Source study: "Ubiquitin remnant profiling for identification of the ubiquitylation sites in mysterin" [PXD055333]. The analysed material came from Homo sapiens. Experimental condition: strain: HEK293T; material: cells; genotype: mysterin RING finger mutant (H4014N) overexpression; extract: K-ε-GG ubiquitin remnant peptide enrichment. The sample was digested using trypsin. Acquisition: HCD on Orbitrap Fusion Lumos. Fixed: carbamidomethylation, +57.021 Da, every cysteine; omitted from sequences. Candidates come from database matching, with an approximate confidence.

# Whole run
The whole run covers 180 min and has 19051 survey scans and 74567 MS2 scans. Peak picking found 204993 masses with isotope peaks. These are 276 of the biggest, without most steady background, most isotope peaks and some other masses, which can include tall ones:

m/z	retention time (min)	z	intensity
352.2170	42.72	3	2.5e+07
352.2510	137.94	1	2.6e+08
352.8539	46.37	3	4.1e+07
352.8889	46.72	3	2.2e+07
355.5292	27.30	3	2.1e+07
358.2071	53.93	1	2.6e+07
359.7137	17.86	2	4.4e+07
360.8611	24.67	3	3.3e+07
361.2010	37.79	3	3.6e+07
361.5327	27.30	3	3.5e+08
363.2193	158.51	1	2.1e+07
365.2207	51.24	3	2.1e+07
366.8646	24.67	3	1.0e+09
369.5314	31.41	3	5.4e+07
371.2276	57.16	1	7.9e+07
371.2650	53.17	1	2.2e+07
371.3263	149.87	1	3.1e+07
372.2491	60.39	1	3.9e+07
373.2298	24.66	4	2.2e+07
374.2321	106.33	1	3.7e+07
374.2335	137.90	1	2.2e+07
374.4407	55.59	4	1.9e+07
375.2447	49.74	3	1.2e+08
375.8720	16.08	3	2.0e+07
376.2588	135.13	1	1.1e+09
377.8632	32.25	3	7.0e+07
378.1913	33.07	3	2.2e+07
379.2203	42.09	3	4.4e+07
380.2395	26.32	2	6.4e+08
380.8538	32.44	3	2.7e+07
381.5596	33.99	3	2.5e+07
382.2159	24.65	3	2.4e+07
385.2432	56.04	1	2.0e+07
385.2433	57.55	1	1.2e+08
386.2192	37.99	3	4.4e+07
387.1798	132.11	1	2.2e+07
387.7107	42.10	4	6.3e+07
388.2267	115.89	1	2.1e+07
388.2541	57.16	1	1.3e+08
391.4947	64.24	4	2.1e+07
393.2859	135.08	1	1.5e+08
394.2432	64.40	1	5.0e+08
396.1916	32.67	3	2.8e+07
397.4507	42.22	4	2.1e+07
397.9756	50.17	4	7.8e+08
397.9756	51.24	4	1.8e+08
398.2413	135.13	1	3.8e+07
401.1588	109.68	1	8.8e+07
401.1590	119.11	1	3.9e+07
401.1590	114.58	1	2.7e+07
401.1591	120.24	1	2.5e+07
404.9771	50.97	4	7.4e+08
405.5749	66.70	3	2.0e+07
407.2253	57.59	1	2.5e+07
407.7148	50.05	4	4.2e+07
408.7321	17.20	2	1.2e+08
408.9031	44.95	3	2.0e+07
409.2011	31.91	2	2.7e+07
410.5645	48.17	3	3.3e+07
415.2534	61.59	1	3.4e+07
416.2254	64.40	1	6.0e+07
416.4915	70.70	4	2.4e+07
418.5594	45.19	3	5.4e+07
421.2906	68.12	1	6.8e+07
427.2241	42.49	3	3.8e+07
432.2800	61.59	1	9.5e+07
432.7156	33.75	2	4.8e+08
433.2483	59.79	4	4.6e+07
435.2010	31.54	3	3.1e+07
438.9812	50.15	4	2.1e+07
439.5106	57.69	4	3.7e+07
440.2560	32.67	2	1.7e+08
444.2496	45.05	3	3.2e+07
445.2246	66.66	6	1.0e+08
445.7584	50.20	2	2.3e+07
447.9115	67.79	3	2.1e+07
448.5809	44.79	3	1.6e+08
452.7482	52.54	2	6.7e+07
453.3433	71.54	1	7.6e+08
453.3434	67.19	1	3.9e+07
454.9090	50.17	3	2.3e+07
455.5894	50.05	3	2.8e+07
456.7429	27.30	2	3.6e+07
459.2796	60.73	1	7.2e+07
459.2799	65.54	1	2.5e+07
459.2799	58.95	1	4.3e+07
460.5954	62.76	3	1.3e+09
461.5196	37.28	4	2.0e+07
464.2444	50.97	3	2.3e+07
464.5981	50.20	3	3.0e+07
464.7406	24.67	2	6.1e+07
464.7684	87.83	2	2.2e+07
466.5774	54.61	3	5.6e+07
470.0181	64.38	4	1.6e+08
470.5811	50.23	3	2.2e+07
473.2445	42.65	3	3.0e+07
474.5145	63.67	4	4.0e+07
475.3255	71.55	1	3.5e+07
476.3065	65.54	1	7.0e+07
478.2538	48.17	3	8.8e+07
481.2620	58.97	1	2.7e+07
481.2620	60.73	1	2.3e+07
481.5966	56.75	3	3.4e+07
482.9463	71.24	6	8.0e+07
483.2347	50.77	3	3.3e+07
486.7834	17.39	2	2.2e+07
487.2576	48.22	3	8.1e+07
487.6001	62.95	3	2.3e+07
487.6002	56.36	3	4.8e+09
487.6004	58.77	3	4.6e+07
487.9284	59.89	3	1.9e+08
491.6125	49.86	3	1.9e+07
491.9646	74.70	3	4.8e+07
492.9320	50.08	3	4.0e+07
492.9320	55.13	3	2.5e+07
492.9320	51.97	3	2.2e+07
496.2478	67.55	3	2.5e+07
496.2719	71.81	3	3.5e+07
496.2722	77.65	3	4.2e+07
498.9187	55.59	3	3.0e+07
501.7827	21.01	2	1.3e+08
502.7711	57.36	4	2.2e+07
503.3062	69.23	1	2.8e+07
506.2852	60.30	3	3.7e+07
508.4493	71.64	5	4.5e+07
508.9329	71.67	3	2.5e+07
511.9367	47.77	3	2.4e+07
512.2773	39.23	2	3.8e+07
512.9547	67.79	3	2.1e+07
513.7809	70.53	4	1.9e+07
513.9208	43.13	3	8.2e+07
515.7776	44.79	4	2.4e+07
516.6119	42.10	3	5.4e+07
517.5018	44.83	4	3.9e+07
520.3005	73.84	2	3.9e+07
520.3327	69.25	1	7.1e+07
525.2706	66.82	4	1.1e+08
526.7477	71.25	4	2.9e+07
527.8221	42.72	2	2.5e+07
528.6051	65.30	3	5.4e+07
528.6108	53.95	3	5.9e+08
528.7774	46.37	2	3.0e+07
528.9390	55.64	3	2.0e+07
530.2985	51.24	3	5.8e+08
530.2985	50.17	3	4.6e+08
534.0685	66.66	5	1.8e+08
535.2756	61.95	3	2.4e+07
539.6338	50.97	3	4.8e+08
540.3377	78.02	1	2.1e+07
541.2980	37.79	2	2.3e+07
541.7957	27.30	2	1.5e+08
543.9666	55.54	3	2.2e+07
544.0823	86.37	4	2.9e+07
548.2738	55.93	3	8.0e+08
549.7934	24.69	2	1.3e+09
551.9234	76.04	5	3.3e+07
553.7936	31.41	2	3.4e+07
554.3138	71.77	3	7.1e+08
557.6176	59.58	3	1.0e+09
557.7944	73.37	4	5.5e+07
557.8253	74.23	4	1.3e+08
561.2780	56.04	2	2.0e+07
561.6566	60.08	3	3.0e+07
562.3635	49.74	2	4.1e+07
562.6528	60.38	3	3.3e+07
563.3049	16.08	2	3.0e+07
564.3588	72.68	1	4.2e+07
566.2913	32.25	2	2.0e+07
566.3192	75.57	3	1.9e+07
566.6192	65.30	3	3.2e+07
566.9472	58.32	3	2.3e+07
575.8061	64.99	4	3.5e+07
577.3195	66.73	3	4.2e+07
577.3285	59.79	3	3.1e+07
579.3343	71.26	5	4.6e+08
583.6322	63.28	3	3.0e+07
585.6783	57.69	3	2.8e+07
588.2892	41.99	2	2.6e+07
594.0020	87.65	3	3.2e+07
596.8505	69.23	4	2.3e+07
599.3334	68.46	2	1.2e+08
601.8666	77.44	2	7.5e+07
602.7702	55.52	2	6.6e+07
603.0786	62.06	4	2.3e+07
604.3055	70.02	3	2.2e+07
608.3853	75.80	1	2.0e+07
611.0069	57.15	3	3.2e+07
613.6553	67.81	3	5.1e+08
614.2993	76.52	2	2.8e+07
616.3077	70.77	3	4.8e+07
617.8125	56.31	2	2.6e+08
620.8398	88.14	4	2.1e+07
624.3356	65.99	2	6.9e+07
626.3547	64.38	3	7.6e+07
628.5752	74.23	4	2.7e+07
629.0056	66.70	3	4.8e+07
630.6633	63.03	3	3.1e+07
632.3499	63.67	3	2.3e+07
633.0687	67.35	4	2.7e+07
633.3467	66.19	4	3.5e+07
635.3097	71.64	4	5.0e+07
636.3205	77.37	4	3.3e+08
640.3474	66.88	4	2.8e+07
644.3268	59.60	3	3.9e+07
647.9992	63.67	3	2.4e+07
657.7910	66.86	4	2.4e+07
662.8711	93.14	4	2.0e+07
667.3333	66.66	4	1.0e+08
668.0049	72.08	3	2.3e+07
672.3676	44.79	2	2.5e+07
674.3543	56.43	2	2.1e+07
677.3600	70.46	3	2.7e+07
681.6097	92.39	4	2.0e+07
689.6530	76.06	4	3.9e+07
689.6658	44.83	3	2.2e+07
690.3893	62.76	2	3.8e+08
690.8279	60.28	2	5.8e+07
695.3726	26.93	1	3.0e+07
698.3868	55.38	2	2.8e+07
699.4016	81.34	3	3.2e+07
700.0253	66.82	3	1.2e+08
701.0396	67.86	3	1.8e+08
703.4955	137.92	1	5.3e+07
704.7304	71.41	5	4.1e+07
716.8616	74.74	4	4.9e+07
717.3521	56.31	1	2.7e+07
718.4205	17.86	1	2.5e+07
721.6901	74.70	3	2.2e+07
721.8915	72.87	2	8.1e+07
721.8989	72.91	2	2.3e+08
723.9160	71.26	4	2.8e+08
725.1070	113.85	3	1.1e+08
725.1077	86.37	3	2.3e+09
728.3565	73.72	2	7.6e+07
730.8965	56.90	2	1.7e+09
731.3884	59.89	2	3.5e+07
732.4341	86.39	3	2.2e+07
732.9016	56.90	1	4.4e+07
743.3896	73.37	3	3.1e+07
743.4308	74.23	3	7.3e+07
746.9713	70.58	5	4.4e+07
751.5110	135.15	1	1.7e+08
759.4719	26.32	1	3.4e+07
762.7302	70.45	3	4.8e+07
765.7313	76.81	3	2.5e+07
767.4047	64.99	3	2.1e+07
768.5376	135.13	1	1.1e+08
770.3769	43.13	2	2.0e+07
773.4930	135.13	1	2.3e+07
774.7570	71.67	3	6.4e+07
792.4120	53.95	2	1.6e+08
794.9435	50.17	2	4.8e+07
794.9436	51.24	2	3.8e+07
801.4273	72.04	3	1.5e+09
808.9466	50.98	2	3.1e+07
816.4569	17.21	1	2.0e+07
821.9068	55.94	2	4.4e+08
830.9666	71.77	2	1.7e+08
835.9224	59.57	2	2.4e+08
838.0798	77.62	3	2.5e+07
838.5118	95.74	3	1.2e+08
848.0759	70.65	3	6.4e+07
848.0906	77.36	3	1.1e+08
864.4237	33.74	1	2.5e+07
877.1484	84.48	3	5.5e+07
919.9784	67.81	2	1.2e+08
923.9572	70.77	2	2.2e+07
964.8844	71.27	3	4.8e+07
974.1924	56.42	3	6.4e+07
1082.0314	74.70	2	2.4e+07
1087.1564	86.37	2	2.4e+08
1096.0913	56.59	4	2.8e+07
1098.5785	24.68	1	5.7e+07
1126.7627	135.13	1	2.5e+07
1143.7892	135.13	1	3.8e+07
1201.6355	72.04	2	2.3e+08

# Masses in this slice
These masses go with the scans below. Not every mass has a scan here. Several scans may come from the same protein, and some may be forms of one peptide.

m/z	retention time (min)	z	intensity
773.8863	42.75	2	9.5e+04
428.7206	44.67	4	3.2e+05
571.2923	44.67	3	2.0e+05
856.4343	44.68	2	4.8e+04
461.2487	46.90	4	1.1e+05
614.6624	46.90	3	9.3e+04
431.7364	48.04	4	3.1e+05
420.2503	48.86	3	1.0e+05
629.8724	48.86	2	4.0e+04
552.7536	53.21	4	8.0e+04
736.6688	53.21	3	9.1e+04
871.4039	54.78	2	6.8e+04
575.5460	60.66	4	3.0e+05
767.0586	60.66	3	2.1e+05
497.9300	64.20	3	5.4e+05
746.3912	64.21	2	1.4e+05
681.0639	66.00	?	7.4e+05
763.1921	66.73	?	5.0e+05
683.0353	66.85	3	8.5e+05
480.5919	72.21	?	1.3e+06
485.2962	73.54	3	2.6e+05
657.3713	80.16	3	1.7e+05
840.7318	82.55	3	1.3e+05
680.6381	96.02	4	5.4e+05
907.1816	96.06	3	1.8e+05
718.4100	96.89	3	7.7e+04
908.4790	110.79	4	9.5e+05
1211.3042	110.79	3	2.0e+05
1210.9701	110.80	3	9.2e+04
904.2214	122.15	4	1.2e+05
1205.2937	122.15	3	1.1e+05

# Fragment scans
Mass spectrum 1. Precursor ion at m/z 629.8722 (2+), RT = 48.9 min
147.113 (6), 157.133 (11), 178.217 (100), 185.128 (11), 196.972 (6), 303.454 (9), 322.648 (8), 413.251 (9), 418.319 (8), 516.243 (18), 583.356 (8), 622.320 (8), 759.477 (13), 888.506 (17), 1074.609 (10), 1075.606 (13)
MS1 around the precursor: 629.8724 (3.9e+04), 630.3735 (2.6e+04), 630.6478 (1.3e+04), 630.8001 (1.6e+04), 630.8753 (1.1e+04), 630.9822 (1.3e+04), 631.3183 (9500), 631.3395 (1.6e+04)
Annotated peaks:
147.113,y1
157.133,a2
185.128,b2
413.251,internal K[+114.0429]AV
759.477,y6
888.506,y7
1074.609,y9
1075.606,y9 isotope
Proposed sequence: ALSVESK[+114.0429]AVIK
Certainty: 90%
Source protein: Integrator complex subunit 7 (INTS7, Q9NVH2)

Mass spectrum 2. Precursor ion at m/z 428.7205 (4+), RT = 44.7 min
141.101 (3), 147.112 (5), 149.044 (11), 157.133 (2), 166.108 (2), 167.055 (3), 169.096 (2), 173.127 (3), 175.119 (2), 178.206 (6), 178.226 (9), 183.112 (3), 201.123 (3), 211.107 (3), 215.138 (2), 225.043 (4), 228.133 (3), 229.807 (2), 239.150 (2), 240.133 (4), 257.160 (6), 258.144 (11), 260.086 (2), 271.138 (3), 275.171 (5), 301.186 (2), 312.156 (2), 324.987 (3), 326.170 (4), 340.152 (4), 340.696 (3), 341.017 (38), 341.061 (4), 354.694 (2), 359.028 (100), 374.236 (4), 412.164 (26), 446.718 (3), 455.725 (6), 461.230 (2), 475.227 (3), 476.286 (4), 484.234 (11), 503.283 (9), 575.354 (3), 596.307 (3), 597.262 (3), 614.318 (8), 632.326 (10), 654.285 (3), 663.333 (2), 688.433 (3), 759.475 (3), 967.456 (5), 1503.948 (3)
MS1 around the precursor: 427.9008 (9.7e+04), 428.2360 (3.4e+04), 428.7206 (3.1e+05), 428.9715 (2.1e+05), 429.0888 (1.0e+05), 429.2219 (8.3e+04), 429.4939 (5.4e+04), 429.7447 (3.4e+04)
Annotated peaks:
147.112,y1
257.160,y2-H2O
258.144,y2-NH3
260.086,internal SDG
275.171,y2
354.694,b6 2+
374.236,y3
446.718,b8-H2O 2+
455.725,b8 2+
475.227,b9-H2O 2+
484.234,b9 2+
503.283,y4
614.318,y5-H2O
632.326,y5
967.456,b9
Proposed sequence: AK[+114.0429]GHSLSDGLEEVQK
Certainty: 99%
Source protein: Metaxin-2 (MTX2, O75431)

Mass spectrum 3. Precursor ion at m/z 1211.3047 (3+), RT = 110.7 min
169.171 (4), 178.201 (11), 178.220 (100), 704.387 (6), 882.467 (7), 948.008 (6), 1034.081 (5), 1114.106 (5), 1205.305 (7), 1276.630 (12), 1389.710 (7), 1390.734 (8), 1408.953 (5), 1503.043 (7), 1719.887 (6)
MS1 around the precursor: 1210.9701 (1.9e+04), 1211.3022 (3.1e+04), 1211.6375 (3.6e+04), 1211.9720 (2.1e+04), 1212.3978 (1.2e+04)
Annotated peaks:
704.387,y5
948.008,b17-NH3 2+
1205.305,precursor-NH3 3+
1276.630,y10
1389.710,y11
1719.887,y14
Proposed sequence: QPTELDALVFGHLYTILTTQLTNDELSEK[+114.0429]VK via the M+1 peak
Certainty: 55%
Source protein: Metaxin-2 (MTX2, O75431), if the peptide is right

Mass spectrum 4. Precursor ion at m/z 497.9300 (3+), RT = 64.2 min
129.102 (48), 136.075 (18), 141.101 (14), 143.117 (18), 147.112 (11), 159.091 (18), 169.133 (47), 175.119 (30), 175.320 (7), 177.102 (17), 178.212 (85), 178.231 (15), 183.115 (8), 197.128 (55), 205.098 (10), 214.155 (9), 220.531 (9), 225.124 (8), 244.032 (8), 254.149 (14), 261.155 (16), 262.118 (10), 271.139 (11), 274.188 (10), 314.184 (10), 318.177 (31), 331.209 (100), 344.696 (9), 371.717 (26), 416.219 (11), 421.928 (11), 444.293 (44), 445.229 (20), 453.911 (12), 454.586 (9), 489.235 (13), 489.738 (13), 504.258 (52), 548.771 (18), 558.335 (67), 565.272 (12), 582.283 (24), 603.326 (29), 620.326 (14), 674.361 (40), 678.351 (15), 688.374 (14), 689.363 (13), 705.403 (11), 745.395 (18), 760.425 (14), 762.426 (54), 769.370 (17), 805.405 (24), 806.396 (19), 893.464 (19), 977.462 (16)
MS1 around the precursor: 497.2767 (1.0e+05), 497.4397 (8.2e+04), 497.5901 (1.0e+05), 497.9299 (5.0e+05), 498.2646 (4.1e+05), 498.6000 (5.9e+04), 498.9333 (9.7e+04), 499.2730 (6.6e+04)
Annotated peaks:
175.119,y1
214.155,a2
225.124,b2-NH3
274.188,y2
314.184,y3-NH3
331.209,y3
344.696,y6-NH3 2+
444.293,y4
558.335,y5
582.283,b4-NH3
688.374,y6-NH3
705.403,y6
745.395,y7-NH3
762.426,y7
769.370,b6-H2O
893.464,y8
Proposed sequence: QLDK[+114.0429]MGFNIGVR
Certainty: 99%
Source protein: Trafficking protein particle complex subunit 3 (TRAPPC3, O43617)

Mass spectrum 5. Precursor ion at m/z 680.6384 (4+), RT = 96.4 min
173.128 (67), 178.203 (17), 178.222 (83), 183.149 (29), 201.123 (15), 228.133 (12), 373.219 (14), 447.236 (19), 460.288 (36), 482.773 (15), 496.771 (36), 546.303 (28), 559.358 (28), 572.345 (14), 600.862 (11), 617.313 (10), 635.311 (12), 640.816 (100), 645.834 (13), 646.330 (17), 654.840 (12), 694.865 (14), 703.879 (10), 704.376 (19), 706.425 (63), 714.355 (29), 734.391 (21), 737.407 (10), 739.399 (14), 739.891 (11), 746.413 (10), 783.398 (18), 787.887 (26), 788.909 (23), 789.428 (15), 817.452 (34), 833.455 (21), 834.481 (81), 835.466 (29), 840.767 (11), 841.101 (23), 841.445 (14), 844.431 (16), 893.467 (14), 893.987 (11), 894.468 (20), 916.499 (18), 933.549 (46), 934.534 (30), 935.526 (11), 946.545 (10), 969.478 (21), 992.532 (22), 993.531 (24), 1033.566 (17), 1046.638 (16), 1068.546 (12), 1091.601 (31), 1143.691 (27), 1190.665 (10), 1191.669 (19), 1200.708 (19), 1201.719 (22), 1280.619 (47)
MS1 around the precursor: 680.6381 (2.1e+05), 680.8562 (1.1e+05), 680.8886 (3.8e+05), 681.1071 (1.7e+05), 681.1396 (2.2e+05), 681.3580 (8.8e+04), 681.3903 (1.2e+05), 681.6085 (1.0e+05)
Annotated peaks:
201.123,y2-NH3
460.288,y3
496.771,b9 2+
546.303,b10 2+
559.358,y4
572.345,y9 2+
600.862,y10 2+
694.865,b13-H2O 2+
703.879,b13 2+
706.425,y5
817.452,y6-NH3
834.481,y6
893.987,b17 2+
933.549,y7
934.534,b18-H2O 2+
992.532,b9
993.531,b9 isotope
1046.638,y8
1091.601,b10
1143.691,y9
1190.665,b11
1200.708,y10
1201.719,y10 isotope
Proposed sequence: VPFIHVGNQVVSELGPIVQFVK[+114.0429]AK
Certainty: 98%
Source protein: Metaxin-2 (MTX2, O75431)

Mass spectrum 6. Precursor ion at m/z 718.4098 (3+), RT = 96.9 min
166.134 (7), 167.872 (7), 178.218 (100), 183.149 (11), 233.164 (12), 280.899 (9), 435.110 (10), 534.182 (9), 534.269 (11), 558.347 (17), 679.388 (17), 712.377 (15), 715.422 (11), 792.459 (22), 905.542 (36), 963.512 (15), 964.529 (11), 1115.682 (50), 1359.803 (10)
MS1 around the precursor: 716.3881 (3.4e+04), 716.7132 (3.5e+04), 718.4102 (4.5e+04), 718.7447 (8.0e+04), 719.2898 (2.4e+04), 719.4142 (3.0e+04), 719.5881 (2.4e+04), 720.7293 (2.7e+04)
Annotated peaks:
233.164,a2
534.269,internal QK[+114.0429]Y
558.347,y10 2+
679.388,y6
792.459,y7
905.542,y8
1115.682,y10
1359.803,y12
Proposed sequence: LFQK[+114.0429]YPFPILINSAFLK
Certainty: 90%
Source protein: Integrator complex subunit 7 (INTS7, Q9NVH2)

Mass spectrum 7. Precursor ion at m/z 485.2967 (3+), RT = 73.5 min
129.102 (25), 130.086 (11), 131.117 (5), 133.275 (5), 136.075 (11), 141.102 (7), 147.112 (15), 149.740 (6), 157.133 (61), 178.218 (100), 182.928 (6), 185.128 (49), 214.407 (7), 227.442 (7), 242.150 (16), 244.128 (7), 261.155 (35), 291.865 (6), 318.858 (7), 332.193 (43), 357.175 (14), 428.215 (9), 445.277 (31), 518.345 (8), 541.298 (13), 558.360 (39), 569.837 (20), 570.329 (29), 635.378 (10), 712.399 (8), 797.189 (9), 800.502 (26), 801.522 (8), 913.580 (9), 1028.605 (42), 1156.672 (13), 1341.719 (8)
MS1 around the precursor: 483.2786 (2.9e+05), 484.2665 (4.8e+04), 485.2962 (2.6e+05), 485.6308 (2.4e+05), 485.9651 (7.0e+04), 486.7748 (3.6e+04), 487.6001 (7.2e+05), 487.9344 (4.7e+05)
Annotated peaks:
129.102,y1-H2O
130.086,y1-NH3
147.112,y1
157.133,a2
185.128,b2
242.150,internal IQ
244.128,y2-NH3
261.155,y2
332.193,y3
357.175,internal IQD
428.215,internal AIQD
445.277,y4
541.298,b5
558.360,y5
569.837,y9-H2O 2+
570.329,y9-NH3 2+
635.378,y10 2+
800.502,y6
913.580,y7
1028.605,y8
1156.672,y9
Proposed sequence: LAIQDLK[+114.0429]LLANK
Certainty: 99%
Source protein: Integrator complex subunit 7 (INTS7, Q9NVH2)

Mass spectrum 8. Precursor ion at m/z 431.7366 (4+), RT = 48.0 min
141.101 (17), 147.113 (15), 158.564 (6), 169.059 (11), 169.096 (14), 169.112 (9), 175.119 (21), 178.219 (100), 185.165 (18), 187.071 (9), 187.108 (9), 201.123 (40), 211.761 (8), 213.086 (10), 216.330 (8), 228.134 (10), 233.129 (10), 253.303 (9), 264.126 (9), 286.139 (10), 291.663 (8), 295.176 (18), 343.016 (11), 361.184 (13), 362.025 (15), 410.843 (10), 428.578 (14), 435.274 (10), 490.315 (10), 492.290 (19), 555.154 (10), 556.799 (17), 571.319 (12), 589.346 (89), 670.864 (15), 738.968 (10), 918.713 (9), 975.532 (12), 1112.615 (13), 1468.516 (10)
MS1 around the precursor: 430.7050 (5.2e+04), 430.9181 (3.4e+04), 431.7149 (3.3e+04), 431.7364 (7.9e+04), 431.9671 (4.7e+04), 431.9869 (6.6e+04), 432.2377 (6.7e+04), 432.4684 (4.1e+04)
Annotated peaks:
175.119,y1
201.123,a2
286.139,b3
295.176,y5 2+
435.274,y3
492.290,y4
556.799,y9 2+
589.346,y5
975.532,y8
1112.615,y9
Proposed sequence: VEGVVQHGSK[+114.0429]PGLFR
Certainty: 99%
Source protein: Integrator complex subunit 7 (INTS7, Q9NVH2)

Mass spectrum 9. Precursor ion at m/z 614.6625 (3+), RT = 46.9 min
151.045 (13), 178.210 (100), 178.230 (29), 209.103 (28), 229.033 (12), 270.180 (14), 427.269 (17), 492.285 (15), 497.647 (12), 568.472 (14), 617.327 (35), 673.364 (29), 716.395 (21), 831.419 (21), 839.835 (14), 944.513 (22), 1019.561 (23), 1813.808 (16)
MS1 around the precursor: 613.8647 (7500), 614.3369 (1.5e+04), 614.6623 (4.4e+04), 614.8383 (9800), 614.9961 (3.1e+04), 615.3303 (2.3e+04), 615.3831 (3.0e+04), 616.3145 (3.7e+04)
Annotated peaks:
427.269,b5
617.327,y6
716.395,y7
831.419,y8
944.513,y9
Proposed sequence: KGAAVDGGK[+114.0429]LDVGNAEVK
Certainty: 85%
Source protein: B-cell receptor-associated protein 31 (BCAP31, P51572)

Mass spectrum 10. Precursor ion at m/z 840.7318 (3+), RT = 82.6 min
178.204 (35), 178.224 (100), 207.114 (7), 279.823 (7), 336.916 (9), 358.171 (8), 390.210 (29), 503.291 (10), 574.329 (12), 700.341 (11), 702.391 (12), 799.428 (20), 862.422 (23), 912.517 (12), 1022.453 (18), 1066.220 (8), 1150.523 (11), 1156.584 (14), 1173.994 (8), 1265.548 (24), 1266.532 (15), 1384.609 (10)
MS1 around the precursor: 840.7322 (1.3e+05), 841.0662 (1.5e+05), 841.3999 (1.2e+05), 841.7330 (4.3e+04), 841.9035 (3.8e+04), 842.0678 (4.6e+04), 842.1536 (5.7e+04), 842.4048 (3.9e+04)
Annotated peaks:
390.210,y3
503.291,y4
574.329,y5
702.391,y6
799.428,b6
862.422,y7
912.517,b7
1022.453,y8
1150.523,y9
1156.584,b9
1265.548,y10
Proposed sequence: K[+114.0429]TLDQVLEDVDQCCQALSQR
Certainty: 99%
Source protein: Metaxin-2 (MTX2, O75431)

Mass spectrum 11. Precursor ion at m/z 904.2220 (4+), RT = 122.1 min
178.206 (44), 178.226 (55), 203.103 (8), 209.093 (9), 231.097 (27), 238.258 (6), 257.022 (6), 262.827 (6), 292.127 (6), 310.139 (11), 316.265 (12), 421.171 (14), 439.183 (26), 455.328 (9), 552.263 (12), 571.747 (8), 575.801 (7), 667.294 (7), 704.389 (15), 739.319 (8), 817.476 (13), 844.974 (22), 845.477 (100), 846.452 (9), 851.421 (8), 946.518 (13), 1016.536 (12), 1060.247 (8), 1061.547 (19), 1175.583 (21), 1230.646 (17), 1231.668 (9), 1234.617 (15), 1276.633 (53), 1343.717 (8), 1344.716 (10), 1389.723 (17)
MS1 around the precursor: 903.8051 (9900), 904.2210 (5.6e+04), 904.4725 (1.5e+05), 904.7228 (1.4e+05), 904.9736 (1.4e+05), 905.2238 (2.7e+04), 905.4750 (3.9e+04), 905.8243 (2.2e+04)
Annotated peaks:
203.103,internal TT
209.093,b2
231.097,internal TE
292.127,b3-H2O
310.139,b3
421.171,b4-H2O
439.183,b4
552.263,b5
667.294,b6
704.389,y5
817.476,y6
851.421,b8
946.518,y7
1061.547,y8
1175.583,y9
1230.646,y20 2+
1276.633,y10
1389.723,y11
Proposed sequence: [-17.0265]-QPTELDALVFGHLYTILTTQLTNDELSEK[+114.0429]VK
Certainty: 90%
Source protein: Metaxin-2 (MTX2, O75431)

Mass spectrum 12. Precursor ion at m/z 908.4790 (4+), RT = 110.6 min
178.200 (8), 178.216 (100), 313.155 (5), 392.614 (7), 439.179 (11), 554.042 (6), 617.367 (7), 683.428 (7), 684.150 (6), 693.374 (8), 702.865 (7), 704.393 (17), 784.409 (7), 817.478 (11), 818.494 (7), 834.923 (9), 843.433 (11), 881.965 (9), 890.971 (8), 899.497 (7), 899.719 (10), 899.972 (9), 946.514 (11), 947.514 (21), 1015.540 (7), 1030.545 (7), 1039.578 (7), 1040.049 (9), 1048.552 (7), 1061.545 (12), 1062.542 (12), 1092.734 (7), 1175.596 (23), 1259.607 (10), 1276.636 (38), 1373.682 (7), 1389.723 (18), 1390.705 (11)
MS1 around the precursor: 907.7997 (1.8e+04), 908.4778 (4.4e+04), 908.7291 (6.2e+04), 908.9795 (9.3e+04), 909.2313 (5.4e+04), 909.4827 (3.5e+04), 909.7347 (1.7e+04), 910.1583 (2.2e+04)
Against scan 11, this peptide measures about 17.03 Da heavier. The peaks in common include scan 11's y5, y6, y7, y8, y9, y10 and y11.
Annotated peaks:
439.179,b4-NH3
617.367,y4
702.865,b13-NH3 2+
704.393,y5
817.478,y6
834.923,b15-NH3 2+
843.433,b15 2+
890.971,b16-H2O 2+
899.972,b16 2+
946.514,y7
947.514,b17-H2O 2+
1015.540,y17-NH3 2+
1048.552,b19-H2O 2+
1061.545,y8
1062.542,y8 isotope
1175.596,y9
1259.607,y10-NH3
1276.636,y10
1389.723,y11
Proposed sequence: QPTELDALVFGHLYTILTTQLTNDELSEK[+114.0429]VK
Certainty: 90%
Source protein: Metaxin-2 (MTX2, O75431)

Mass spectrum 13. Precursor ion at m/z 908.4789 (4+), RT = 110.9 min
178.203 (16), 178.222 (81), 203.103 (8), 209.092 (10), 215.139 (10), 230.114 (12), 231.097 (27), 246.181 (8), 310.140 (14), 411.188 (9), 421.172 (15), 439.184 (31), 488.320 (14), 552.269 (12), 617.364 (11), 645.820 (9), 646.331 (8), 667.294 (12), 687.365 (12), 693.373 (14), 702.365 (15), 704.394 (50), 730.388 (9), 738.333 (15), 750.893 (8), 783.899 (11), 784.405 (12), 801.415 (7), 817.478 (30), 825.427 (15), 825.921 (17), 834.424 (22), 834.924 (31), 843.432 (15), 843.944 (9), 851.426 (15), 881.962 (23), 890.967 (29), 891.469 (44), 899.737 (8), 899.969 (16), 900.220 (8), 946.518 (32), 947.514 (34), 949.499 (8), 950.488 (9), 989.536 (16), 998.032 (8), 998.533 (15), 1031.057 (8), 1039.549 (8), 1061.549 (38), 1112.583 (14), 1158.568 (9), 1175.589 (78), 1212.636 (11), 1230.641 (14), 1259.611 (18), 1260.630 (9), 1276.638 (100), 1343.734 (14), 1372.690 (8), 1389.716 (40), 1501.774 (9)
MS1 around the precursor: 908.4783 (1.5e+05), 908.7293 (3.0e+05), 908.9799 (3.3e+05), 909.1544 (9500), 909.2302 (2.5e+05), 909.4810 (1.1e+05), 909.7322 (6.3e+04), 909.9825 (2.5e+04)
The same precursor as scan 12 and at about the same time. Shared peaks include that scan's y4, y5, y6, y7, y8, y9, y10 and y11.
Annotated peaks:
203.103,internal TT
209.092,b2-NH3
215.139,internal TI
230.114,internal TQ
231.097,internal TE
246.181,y2
310.140,b3-NH3
439.184,b4-NH3
488.320,y3
552.269,b5-NH3
617.364,y4
645.820,b12-H2O 2+
667.294,b6-NH3
687.365,y5-NH3
702.365,b13-H2O 2+
704.394,y5
738.333,b7-NH3
783.899,b14-H2O 2+
784.405,b14-H2O 2+ isotope
817.478,y6
834.424,b15-H2O 2+
834.924,b15-NH3 2+
843.432,b15 2+
890.967,b16-H2O 2+
891.469,b16-NH3 2+
899.969,b16 2+
946.518,y7
947.514,b17-H2O 2+
949.499,b9-H2O
950.488,b9-NH3
998.032,b18-H2O 2+
998.533,b18-NH3 2+
1061.549,y8
1112.583,b20-H2O 2+
1158.568,y9-NH3
1175.589,y9
1230.641,y20 2+
1259.611,y10-NH3
1276.638,y10
1372.690,y11-NH3
1389.716,y11
Proposed sequence: QPTELDALVFGHLYTILTTQLTNDELSEK[+114.0429]VK
Certainty: 90%
Source protein: Metaxin-2 (MTX2, O75431)

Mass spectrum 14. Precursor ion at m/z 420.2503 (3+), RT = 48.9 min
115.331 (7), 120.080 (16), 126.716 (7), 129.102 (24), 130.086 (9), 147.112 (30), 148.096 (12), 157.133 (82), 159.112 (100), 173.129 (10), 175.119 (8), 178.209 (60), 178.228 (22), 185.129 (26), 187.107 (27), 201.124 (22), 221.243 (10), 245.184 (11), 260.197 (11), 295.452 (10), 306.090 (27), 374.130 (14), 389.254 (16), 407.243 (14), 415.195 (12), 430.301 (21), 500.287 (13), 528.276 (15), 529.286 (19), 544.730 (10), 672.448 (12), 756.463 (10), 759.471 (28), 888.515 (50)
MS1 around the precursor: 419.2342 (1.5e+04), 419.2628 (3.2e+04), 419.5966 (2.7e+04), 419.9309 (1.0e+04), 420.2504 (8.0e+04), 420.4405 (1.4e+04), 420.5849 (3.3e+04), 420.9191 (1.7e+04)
The same neutral mass as scan 1, in a different charge state and at about the same time. Shared peaks include scan 1's b2, y1, y6 and y7.
Annotated peaks:
129.102,y1-H2O
130.086,y1-NH3
147.112,y1
157.133,a2
185.129,b2
260.197,y2
430.301,y4
500.287,b9 2+
672.448,y5
759.471,y6
888.515,y7
Proposed sequence: ALSVESK[+114.0429]AVIK
Certainty: 99%
Source protein: Integrator complex subunit 7 (INTS7, Q9NVH2)

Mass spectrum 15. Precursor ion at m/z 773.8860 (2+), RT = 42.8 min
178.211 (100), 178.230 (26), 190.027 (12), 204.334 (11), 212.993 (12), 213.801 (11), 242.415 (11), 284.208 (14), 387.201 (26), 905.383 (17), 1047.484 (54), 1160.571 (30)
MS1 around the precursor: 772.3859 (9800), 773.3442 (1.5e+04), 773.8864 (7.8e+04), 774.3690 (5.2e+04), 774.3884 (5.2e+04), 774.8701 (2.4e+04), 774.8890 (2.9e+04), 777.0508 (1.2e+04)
Annotated peaks:
387.201,b3
1047.484,y9
1160.571,y10
Proposed sequence: SGK[+114.0429]LGEQCEAVVR
Certainty: 60%
Source protein: Integrator complex subunit 7 (INTS7, Q9NVH2), if the peptide is right

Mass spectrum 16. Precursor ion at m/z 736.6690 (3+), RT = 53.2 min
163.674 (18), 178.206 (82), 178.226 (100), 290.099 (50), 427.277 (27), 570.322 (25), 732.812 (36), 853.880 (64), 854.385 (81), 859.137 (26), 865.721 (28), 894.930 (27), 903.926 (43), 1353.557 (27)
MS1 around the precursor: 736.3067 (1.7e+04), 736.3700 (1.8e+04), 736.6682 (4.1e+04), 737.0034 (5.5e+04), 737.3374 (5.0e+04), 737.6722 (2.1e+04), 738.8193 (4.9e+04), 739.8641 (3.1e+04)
Annotated peaks:
290.099,b3
570.322,internal DLVK[+114.0429]
732.812,y11 2+
853.880,y12 2+
854.385,y12 2+ isotope
Proposed sequence: SSDLVK[+114.0429]LAQECCYHNNR
Certainty: 60%
Source protein: Integrator complex subunit 7 (INTS7, Q9NVH2), if the peptide is right

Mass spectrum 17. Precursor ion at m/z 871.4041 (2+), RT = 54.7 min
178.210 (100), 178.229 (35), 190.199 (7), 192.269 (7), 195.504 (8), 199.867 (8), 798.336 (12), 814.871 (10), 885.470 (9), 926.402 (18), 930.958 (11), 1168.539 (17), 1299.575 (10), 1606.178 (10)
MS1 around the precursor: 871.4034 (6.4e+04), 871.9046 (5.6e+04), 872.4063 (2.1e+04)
Annotated peaks:
798.336,y6
814.871,y12 2+
926.402,y7
1168.539,y8
1299.575,y9
Proposed sequence: ISNQMK[+114.0429]QSMEEFR
Certainty: 90%
Source protein: Integrator complex subunit 7 (INTS7, Q9NVH2)

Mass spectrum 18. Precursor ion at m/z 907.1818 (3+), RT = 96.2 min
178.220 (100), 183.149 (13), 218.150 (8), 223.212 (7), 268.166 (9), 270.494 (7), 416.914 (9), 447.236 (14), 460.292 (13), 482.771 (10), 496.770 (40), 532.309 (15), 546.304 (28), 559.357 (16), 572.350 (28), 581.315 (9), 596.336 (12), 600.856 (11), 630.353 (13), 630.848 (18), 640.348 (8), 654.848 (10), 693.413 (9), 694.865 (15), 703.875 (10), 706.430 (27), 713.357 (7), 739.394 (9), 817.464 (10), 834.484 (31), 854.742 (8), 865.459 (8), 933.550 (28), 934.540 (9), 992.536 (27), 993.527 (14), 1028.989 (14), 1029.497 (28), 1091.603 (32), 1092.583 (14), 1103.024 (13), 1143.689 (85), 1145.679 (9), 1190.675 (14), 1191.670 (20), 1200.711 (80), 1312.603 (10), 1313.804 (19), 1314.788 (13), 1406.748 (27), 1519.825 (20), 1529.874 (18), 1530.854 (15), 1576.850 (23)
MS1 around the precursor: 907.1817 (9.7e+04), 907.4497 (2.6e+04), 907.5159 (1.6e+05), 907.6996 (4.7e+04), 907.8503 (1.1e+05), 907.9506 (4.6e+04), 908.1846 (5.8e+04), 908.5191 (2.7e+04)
The same neutral mass as scan 5, at another charge and at about the same time. The peaks in common include scan 5's y4, y5, y6, y7, y9, y9 2+, y10 and y10 2+.
Annotated peaks:
218.150,y2
268.166,internal LGP
460.292,y3
496.770,b9 2+
546.304,b10 2+
559.357,y4
572.350,y9 2+
600.856,y10 2+
630.353,b12-H2O 2+
630.848,b12-NH3 2+
693.413,b6
694.865,b13-H2O 2+
703.875,b13 2+
706.430,y5
817.464,y6-NH3
834.484,y6
933.550,y7
992.536,b9
1091.603,b10
1143.689,y9
1190.675,b11
1191.670,b11 isotope
1200.711,y10
1313.804,y11
1406.748,b13
1519.825,b14
1529.874,y13
1576.850,b15
Proposed sequence: VPFIHVGNQVVSELGPIVQFVK[+114.0429]AK
Certainty: 99%
Source protein: Metaxin-2 (MTX2, O75431)

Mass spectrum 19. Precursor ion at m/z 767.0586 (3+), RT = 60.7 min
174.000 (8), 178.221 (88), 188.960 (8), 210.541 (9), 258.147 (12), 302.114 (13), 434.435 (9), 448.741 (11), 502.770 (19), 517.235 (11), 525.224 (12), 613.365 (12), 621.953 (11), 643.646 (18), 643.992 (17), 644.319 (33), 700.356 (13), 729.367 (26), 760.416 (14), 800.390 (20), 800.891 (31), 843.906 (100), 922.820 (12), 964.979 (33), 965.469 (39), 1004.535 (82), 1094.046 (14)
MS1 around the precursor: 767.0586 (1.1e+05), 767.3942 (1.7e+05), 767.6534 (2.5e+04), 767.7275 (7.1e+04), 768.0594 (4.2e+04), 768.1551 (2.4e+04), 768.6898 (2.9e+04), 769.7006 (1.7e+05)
Annotated peaks:
258.147,b3
502.770,y9 2+
613.365,b5
700.356,y19 3+
729.367,y20 3+
760.416,y7
800.390,y15 2+
800.891,y15 2+ isotope
843.906,y16 2+
964.979,y17 2+
1004.535,y9
Proposed sequence: ISGLK[+114.0429]SGEGSQHPFGAMNIVR
Certainty: 90%
Source protein: Protein Hikeshi (HIKESHI, Q53FT3)

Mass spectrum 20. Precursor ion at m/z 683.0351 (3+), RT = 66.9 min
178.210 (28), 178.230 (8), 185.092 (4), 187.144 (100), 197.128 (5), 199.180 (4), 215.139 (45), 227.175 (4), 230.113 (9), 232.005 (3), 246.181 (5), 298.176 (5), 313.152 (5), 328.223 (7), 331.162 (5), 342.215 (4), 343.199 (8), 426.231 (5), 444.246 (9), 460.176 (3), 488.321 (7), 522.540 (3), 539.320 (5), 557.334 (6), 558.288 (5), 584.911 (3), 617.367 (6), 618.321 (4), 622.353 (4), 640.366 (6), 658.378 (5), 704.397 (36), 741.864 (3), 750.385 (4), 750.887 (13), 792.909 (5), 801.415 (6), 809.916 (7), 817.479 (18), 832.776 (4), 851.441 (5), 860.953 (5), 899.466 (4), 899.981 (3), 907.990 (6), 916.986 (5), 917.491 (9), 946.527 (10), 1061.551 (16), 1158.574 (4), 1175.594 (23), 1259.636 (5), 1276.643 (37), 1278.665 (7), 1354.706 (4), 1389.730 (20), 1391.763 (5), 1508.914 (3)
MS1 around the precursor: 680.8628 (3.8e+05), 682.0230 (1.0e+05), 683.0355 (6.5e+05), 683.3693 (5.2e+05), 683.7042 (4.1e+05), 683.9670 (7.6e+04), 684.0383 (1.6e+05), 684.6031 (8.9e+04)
Compared with scan 13, this peptide measures about 1583.80 Da lighter. Shared peaks include that scan's y4, y5, y6, y7, y8, y9, y10 and y11.
Annotated peaks:
187.144,a2
197.128,b2-H2O
199.180,internal IL-CO
215.139,b2
227.175,internal IL
230.113,internal TQ
246.181,y2
313.152,internal TTQ-H2O
328.223,b3
331.162,internal TTQ
342.215,internal K[+114.0429]V
343.199,internal TQL
444.246,internal LTTQ
488.321,y3
558.288,internal SEK[+114.0429]V
617.367,y4
640.366,b6-H2O
658.378,b6
704.397,y5
750.385,y12-H2O 2+
750.887,y12-NH3 2+
801.415,y13-NH3 2+
809.916,y13 2+
817.479,y6
851.441,y14-H2O 2+
907.990,y15-H2O 2+
916.986,y15 2+
917.491,y15 2+ isotope
946.527,y7
1061.551,y8
1158.574,y9-NH3
1175.594,y9
1276.643,y10
1389.730,y11
Proposed sequence: TILTTQLTNDELSEK[+114.0429]VK
Certainty: 98%
Source protein: Metaxin-2 (MTX2, O75431)

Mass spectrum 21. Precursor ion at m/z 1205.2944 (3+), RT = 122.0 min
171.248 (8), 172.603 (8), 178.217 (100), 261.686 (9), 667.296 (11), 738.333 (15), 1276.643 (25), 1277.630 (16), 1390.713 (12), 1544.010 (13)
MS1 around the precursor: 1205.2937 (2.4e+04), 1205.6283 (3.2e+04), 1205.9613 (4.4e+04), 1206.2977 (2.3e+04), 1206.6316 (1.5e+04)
Annotated peaks:
667.296,b6
738.333,b7
1276.643,y10
1390.713,b25-NH3 2+
Proposed sequence: [-17.0265]-QPTELDALVFGHLYTILTTQLTNDELSEK[+114.0429]VK
Certainty: 55%
Source protein: Metaxin-2 (MTX2, O75431), if the peptide is right

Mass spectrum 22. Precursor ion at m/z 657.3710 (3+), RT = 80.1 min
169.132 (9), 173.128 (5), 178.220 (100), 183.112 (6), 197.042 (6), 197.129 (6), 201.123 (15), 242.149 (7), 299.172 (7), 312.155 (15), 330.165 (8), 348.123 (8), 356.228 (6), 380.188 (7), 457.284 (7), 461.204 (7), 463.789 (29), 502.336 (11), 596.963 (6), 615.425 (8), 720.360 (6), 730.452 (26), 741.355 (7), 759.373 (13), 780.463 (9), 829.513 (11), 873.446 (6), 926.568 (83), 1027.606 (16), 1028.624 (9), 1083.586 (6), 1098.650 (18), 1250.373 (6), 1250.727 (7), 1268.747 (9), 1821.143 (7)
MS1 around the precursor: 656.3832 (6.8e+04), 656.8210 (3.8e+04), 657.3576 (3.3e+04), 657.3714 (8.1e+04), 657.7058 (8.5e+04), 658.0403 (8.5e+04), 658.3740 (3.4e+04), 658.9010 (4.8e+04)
Annotated peaks:
169.132,internal PV-CO
173.128,a2
183.112,b2-H2O
197.129,internal PV
201.123,b2
242.149,internal IQ
299.172,internal IQG
312.155,b3-H2O
330.165,b3
348.123,internal SEM
356.228,internal LK[+114.0429]
461.204,b4
463.789,y7 2+
502.336,y3
615.425,y4
730.452,y5
741.355,b7-H2O
759.373,b7
780.463,internal PVDLK[+114.0429]L
829.513,y6
926.568,y7
1027.606,y8
1098.650,y9
1250.727,y11-H2O
1268.747,y11
Proposed sequence: ISEMIQGLATPVDLK[+114.0429]LK
Certainty: 99%
Source protein: Integrator complex subunit 7 (INTS7, Q9NVH2)

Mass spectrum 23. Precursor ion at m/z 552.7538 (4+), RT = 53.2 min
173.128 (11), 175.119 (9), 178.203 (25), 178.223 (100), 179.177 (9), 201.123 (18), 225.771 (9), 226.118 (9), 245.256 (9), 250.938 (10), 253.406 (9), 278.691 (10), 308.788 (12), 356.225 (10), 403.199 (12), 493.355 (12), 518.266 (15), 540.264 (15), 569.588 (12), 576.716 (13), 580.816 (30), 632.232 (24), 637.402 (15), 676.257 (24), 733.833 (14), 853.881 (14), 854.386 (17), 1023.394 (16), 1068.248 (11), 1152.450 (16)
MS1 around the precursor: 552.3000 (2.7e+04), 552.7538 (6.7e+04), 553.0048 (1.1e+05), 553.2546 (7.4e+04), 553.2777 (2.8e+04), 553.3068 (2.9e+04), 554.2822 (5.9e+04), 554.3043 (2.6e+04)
Annotated peaks:
175.119,y1
403.199,y3
540.264,y4
569.588,y12 3+
576.716,y8 2+
632.232,y9-NH3 2+
676.257,y10 2+
853.881,y12 2+
854.386,y12 2+ isotope
1023.394,y7
1152.450,y8
Proposed sequence: SSDLVK[+114.0429]LAQECCYHNNR
Certainty: 90%
Source protein: Integrator complex subunit 7 (INTS7, Q9NVH2)

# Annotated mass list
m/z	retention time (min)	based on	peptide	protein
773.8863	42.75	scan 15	SGK[+114.0429]LGEQCEAVVR (uncertain)	INTS7, if the peptide is right
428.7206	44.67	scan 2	AK[+114.0429]GHSLSDGLEEVQK	MTX2
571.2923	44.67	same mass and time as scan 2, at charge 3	AK[+114.0429]GHSLSDGLEEVQK	MTX2
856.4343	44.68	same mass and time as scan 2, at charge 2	AK[+114.0429]GHSLSDGLEEVQK	MTX2
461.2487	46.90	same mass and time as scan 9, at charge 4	KGAAVDGGK[+114.0429]LDVGNAEVK	BCAP31
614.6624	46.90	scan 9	KGAAVDGGK[+114.0429]LDVGNAEVK	BCAP31
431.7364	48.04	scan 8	VEGVVQHGSK[+114.0429]PGLFR	INTS7
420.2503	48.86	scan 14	ALSVESK[+114.0429]AVIK	INTS7
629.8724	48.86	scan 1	ALSVESK[+114.0429]AVIK	INTS7
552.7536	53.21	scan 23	SSDLVK[+114.0429]LAQECCYHNNR	INTS7
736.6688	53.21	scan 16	SSDLVK[+114.0429]LAQECCYHNNR (uncertain)	INTS7, if the peptide is right
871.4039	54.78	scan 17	ISNQMK[+114.0429]QSMEEFR	INTS7
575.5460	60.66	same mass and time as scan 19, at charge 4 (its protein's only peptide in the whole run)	ISGLK[+114.0429]SGEGSQHPFGAMNIVR	HIKESHI (rests on one peptide)
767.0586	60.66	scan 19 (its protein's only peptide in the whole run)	ISGLK[+114.0429]SGEGSQHPFGAMNIVR	HIKESHI (rests on one peptide)
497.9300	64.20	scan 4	QLDK[+114.0429]MGFNIGVR	TRAPPC3
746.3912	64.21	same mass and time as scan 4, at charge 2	QLDK[+114.0429]MGFNIGVR	TRAPPC3
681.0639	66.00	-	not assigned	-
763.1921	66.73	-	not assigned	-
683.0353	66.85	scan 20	TILTTQLTNDELSEK[+114.0429]VK	MTX2
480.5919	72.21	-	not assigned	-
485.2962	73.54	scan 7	LAIQDLK[+114.0429]LLANK	INTS7
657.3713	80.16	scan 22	ISEMIQGLATPVDLK[+114.0429]LK	INTS7
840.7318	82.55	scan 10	K[+114.0429]TLDQVLEDVDQCCQALSQR	MTX2
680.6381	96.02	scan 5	VPFIHVGNQVVSELGPIVQFVK[+114.0429]AK	MTX2
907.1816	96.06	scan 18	VPFIHVGNQVVSELGPIVQFVK[+114.0429]AK	MTX2
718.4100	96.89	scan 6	LFQK[+114.0429]YPFPILINSAFLK	INTS7
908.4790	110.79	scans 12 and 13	QPTELDALVFGHLYTILTTQLTNDELSEK[+114.0429]VK	MTX2
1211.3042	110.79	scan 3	QPTELDALVFGHLYTILTTQLTNDELSEK[+114.0429]VK via the M+1 peak (uncertain)	MTX2, if the peptide is right
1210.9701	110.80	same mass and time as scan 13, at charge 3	QPTELDALVFGHLYTILTTQLTNDELSEK[+114.0429]VK	MTX2
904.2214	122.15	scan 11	[-17.0265]-QPTELDALVFGHLYTILTTQLTNDELSEK[+114.0429]VK	MTX2
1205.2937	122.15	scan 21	[-17.0265]-QPTELDALVFGHLYTILTTQLTNDELSEK[+114.0429]VK (uncertain)	MTX2, if the peptide is right

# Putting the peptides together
- Scans 1, 6, 7, 8, 14, 17, 22 and 23: 7 peptides of Integrator complex subunit 7 (INTS7, Q9NVH2). These scans cover residues 51-67, 180-196, 271-282, 341-357, 504-514, 667-679 and 831-845 of its 962 residues. Scans 15 and 16 may belong here too.
- Scans 2, 5, 10, 11, 12, 13, 18 and 20: 5 peptides of Metaxin-2 (MTX2, O75431). These scans cover residues 72-108, 177-196 and 207-237 of its 263 residues. Scans 3 and 21 may belong here too.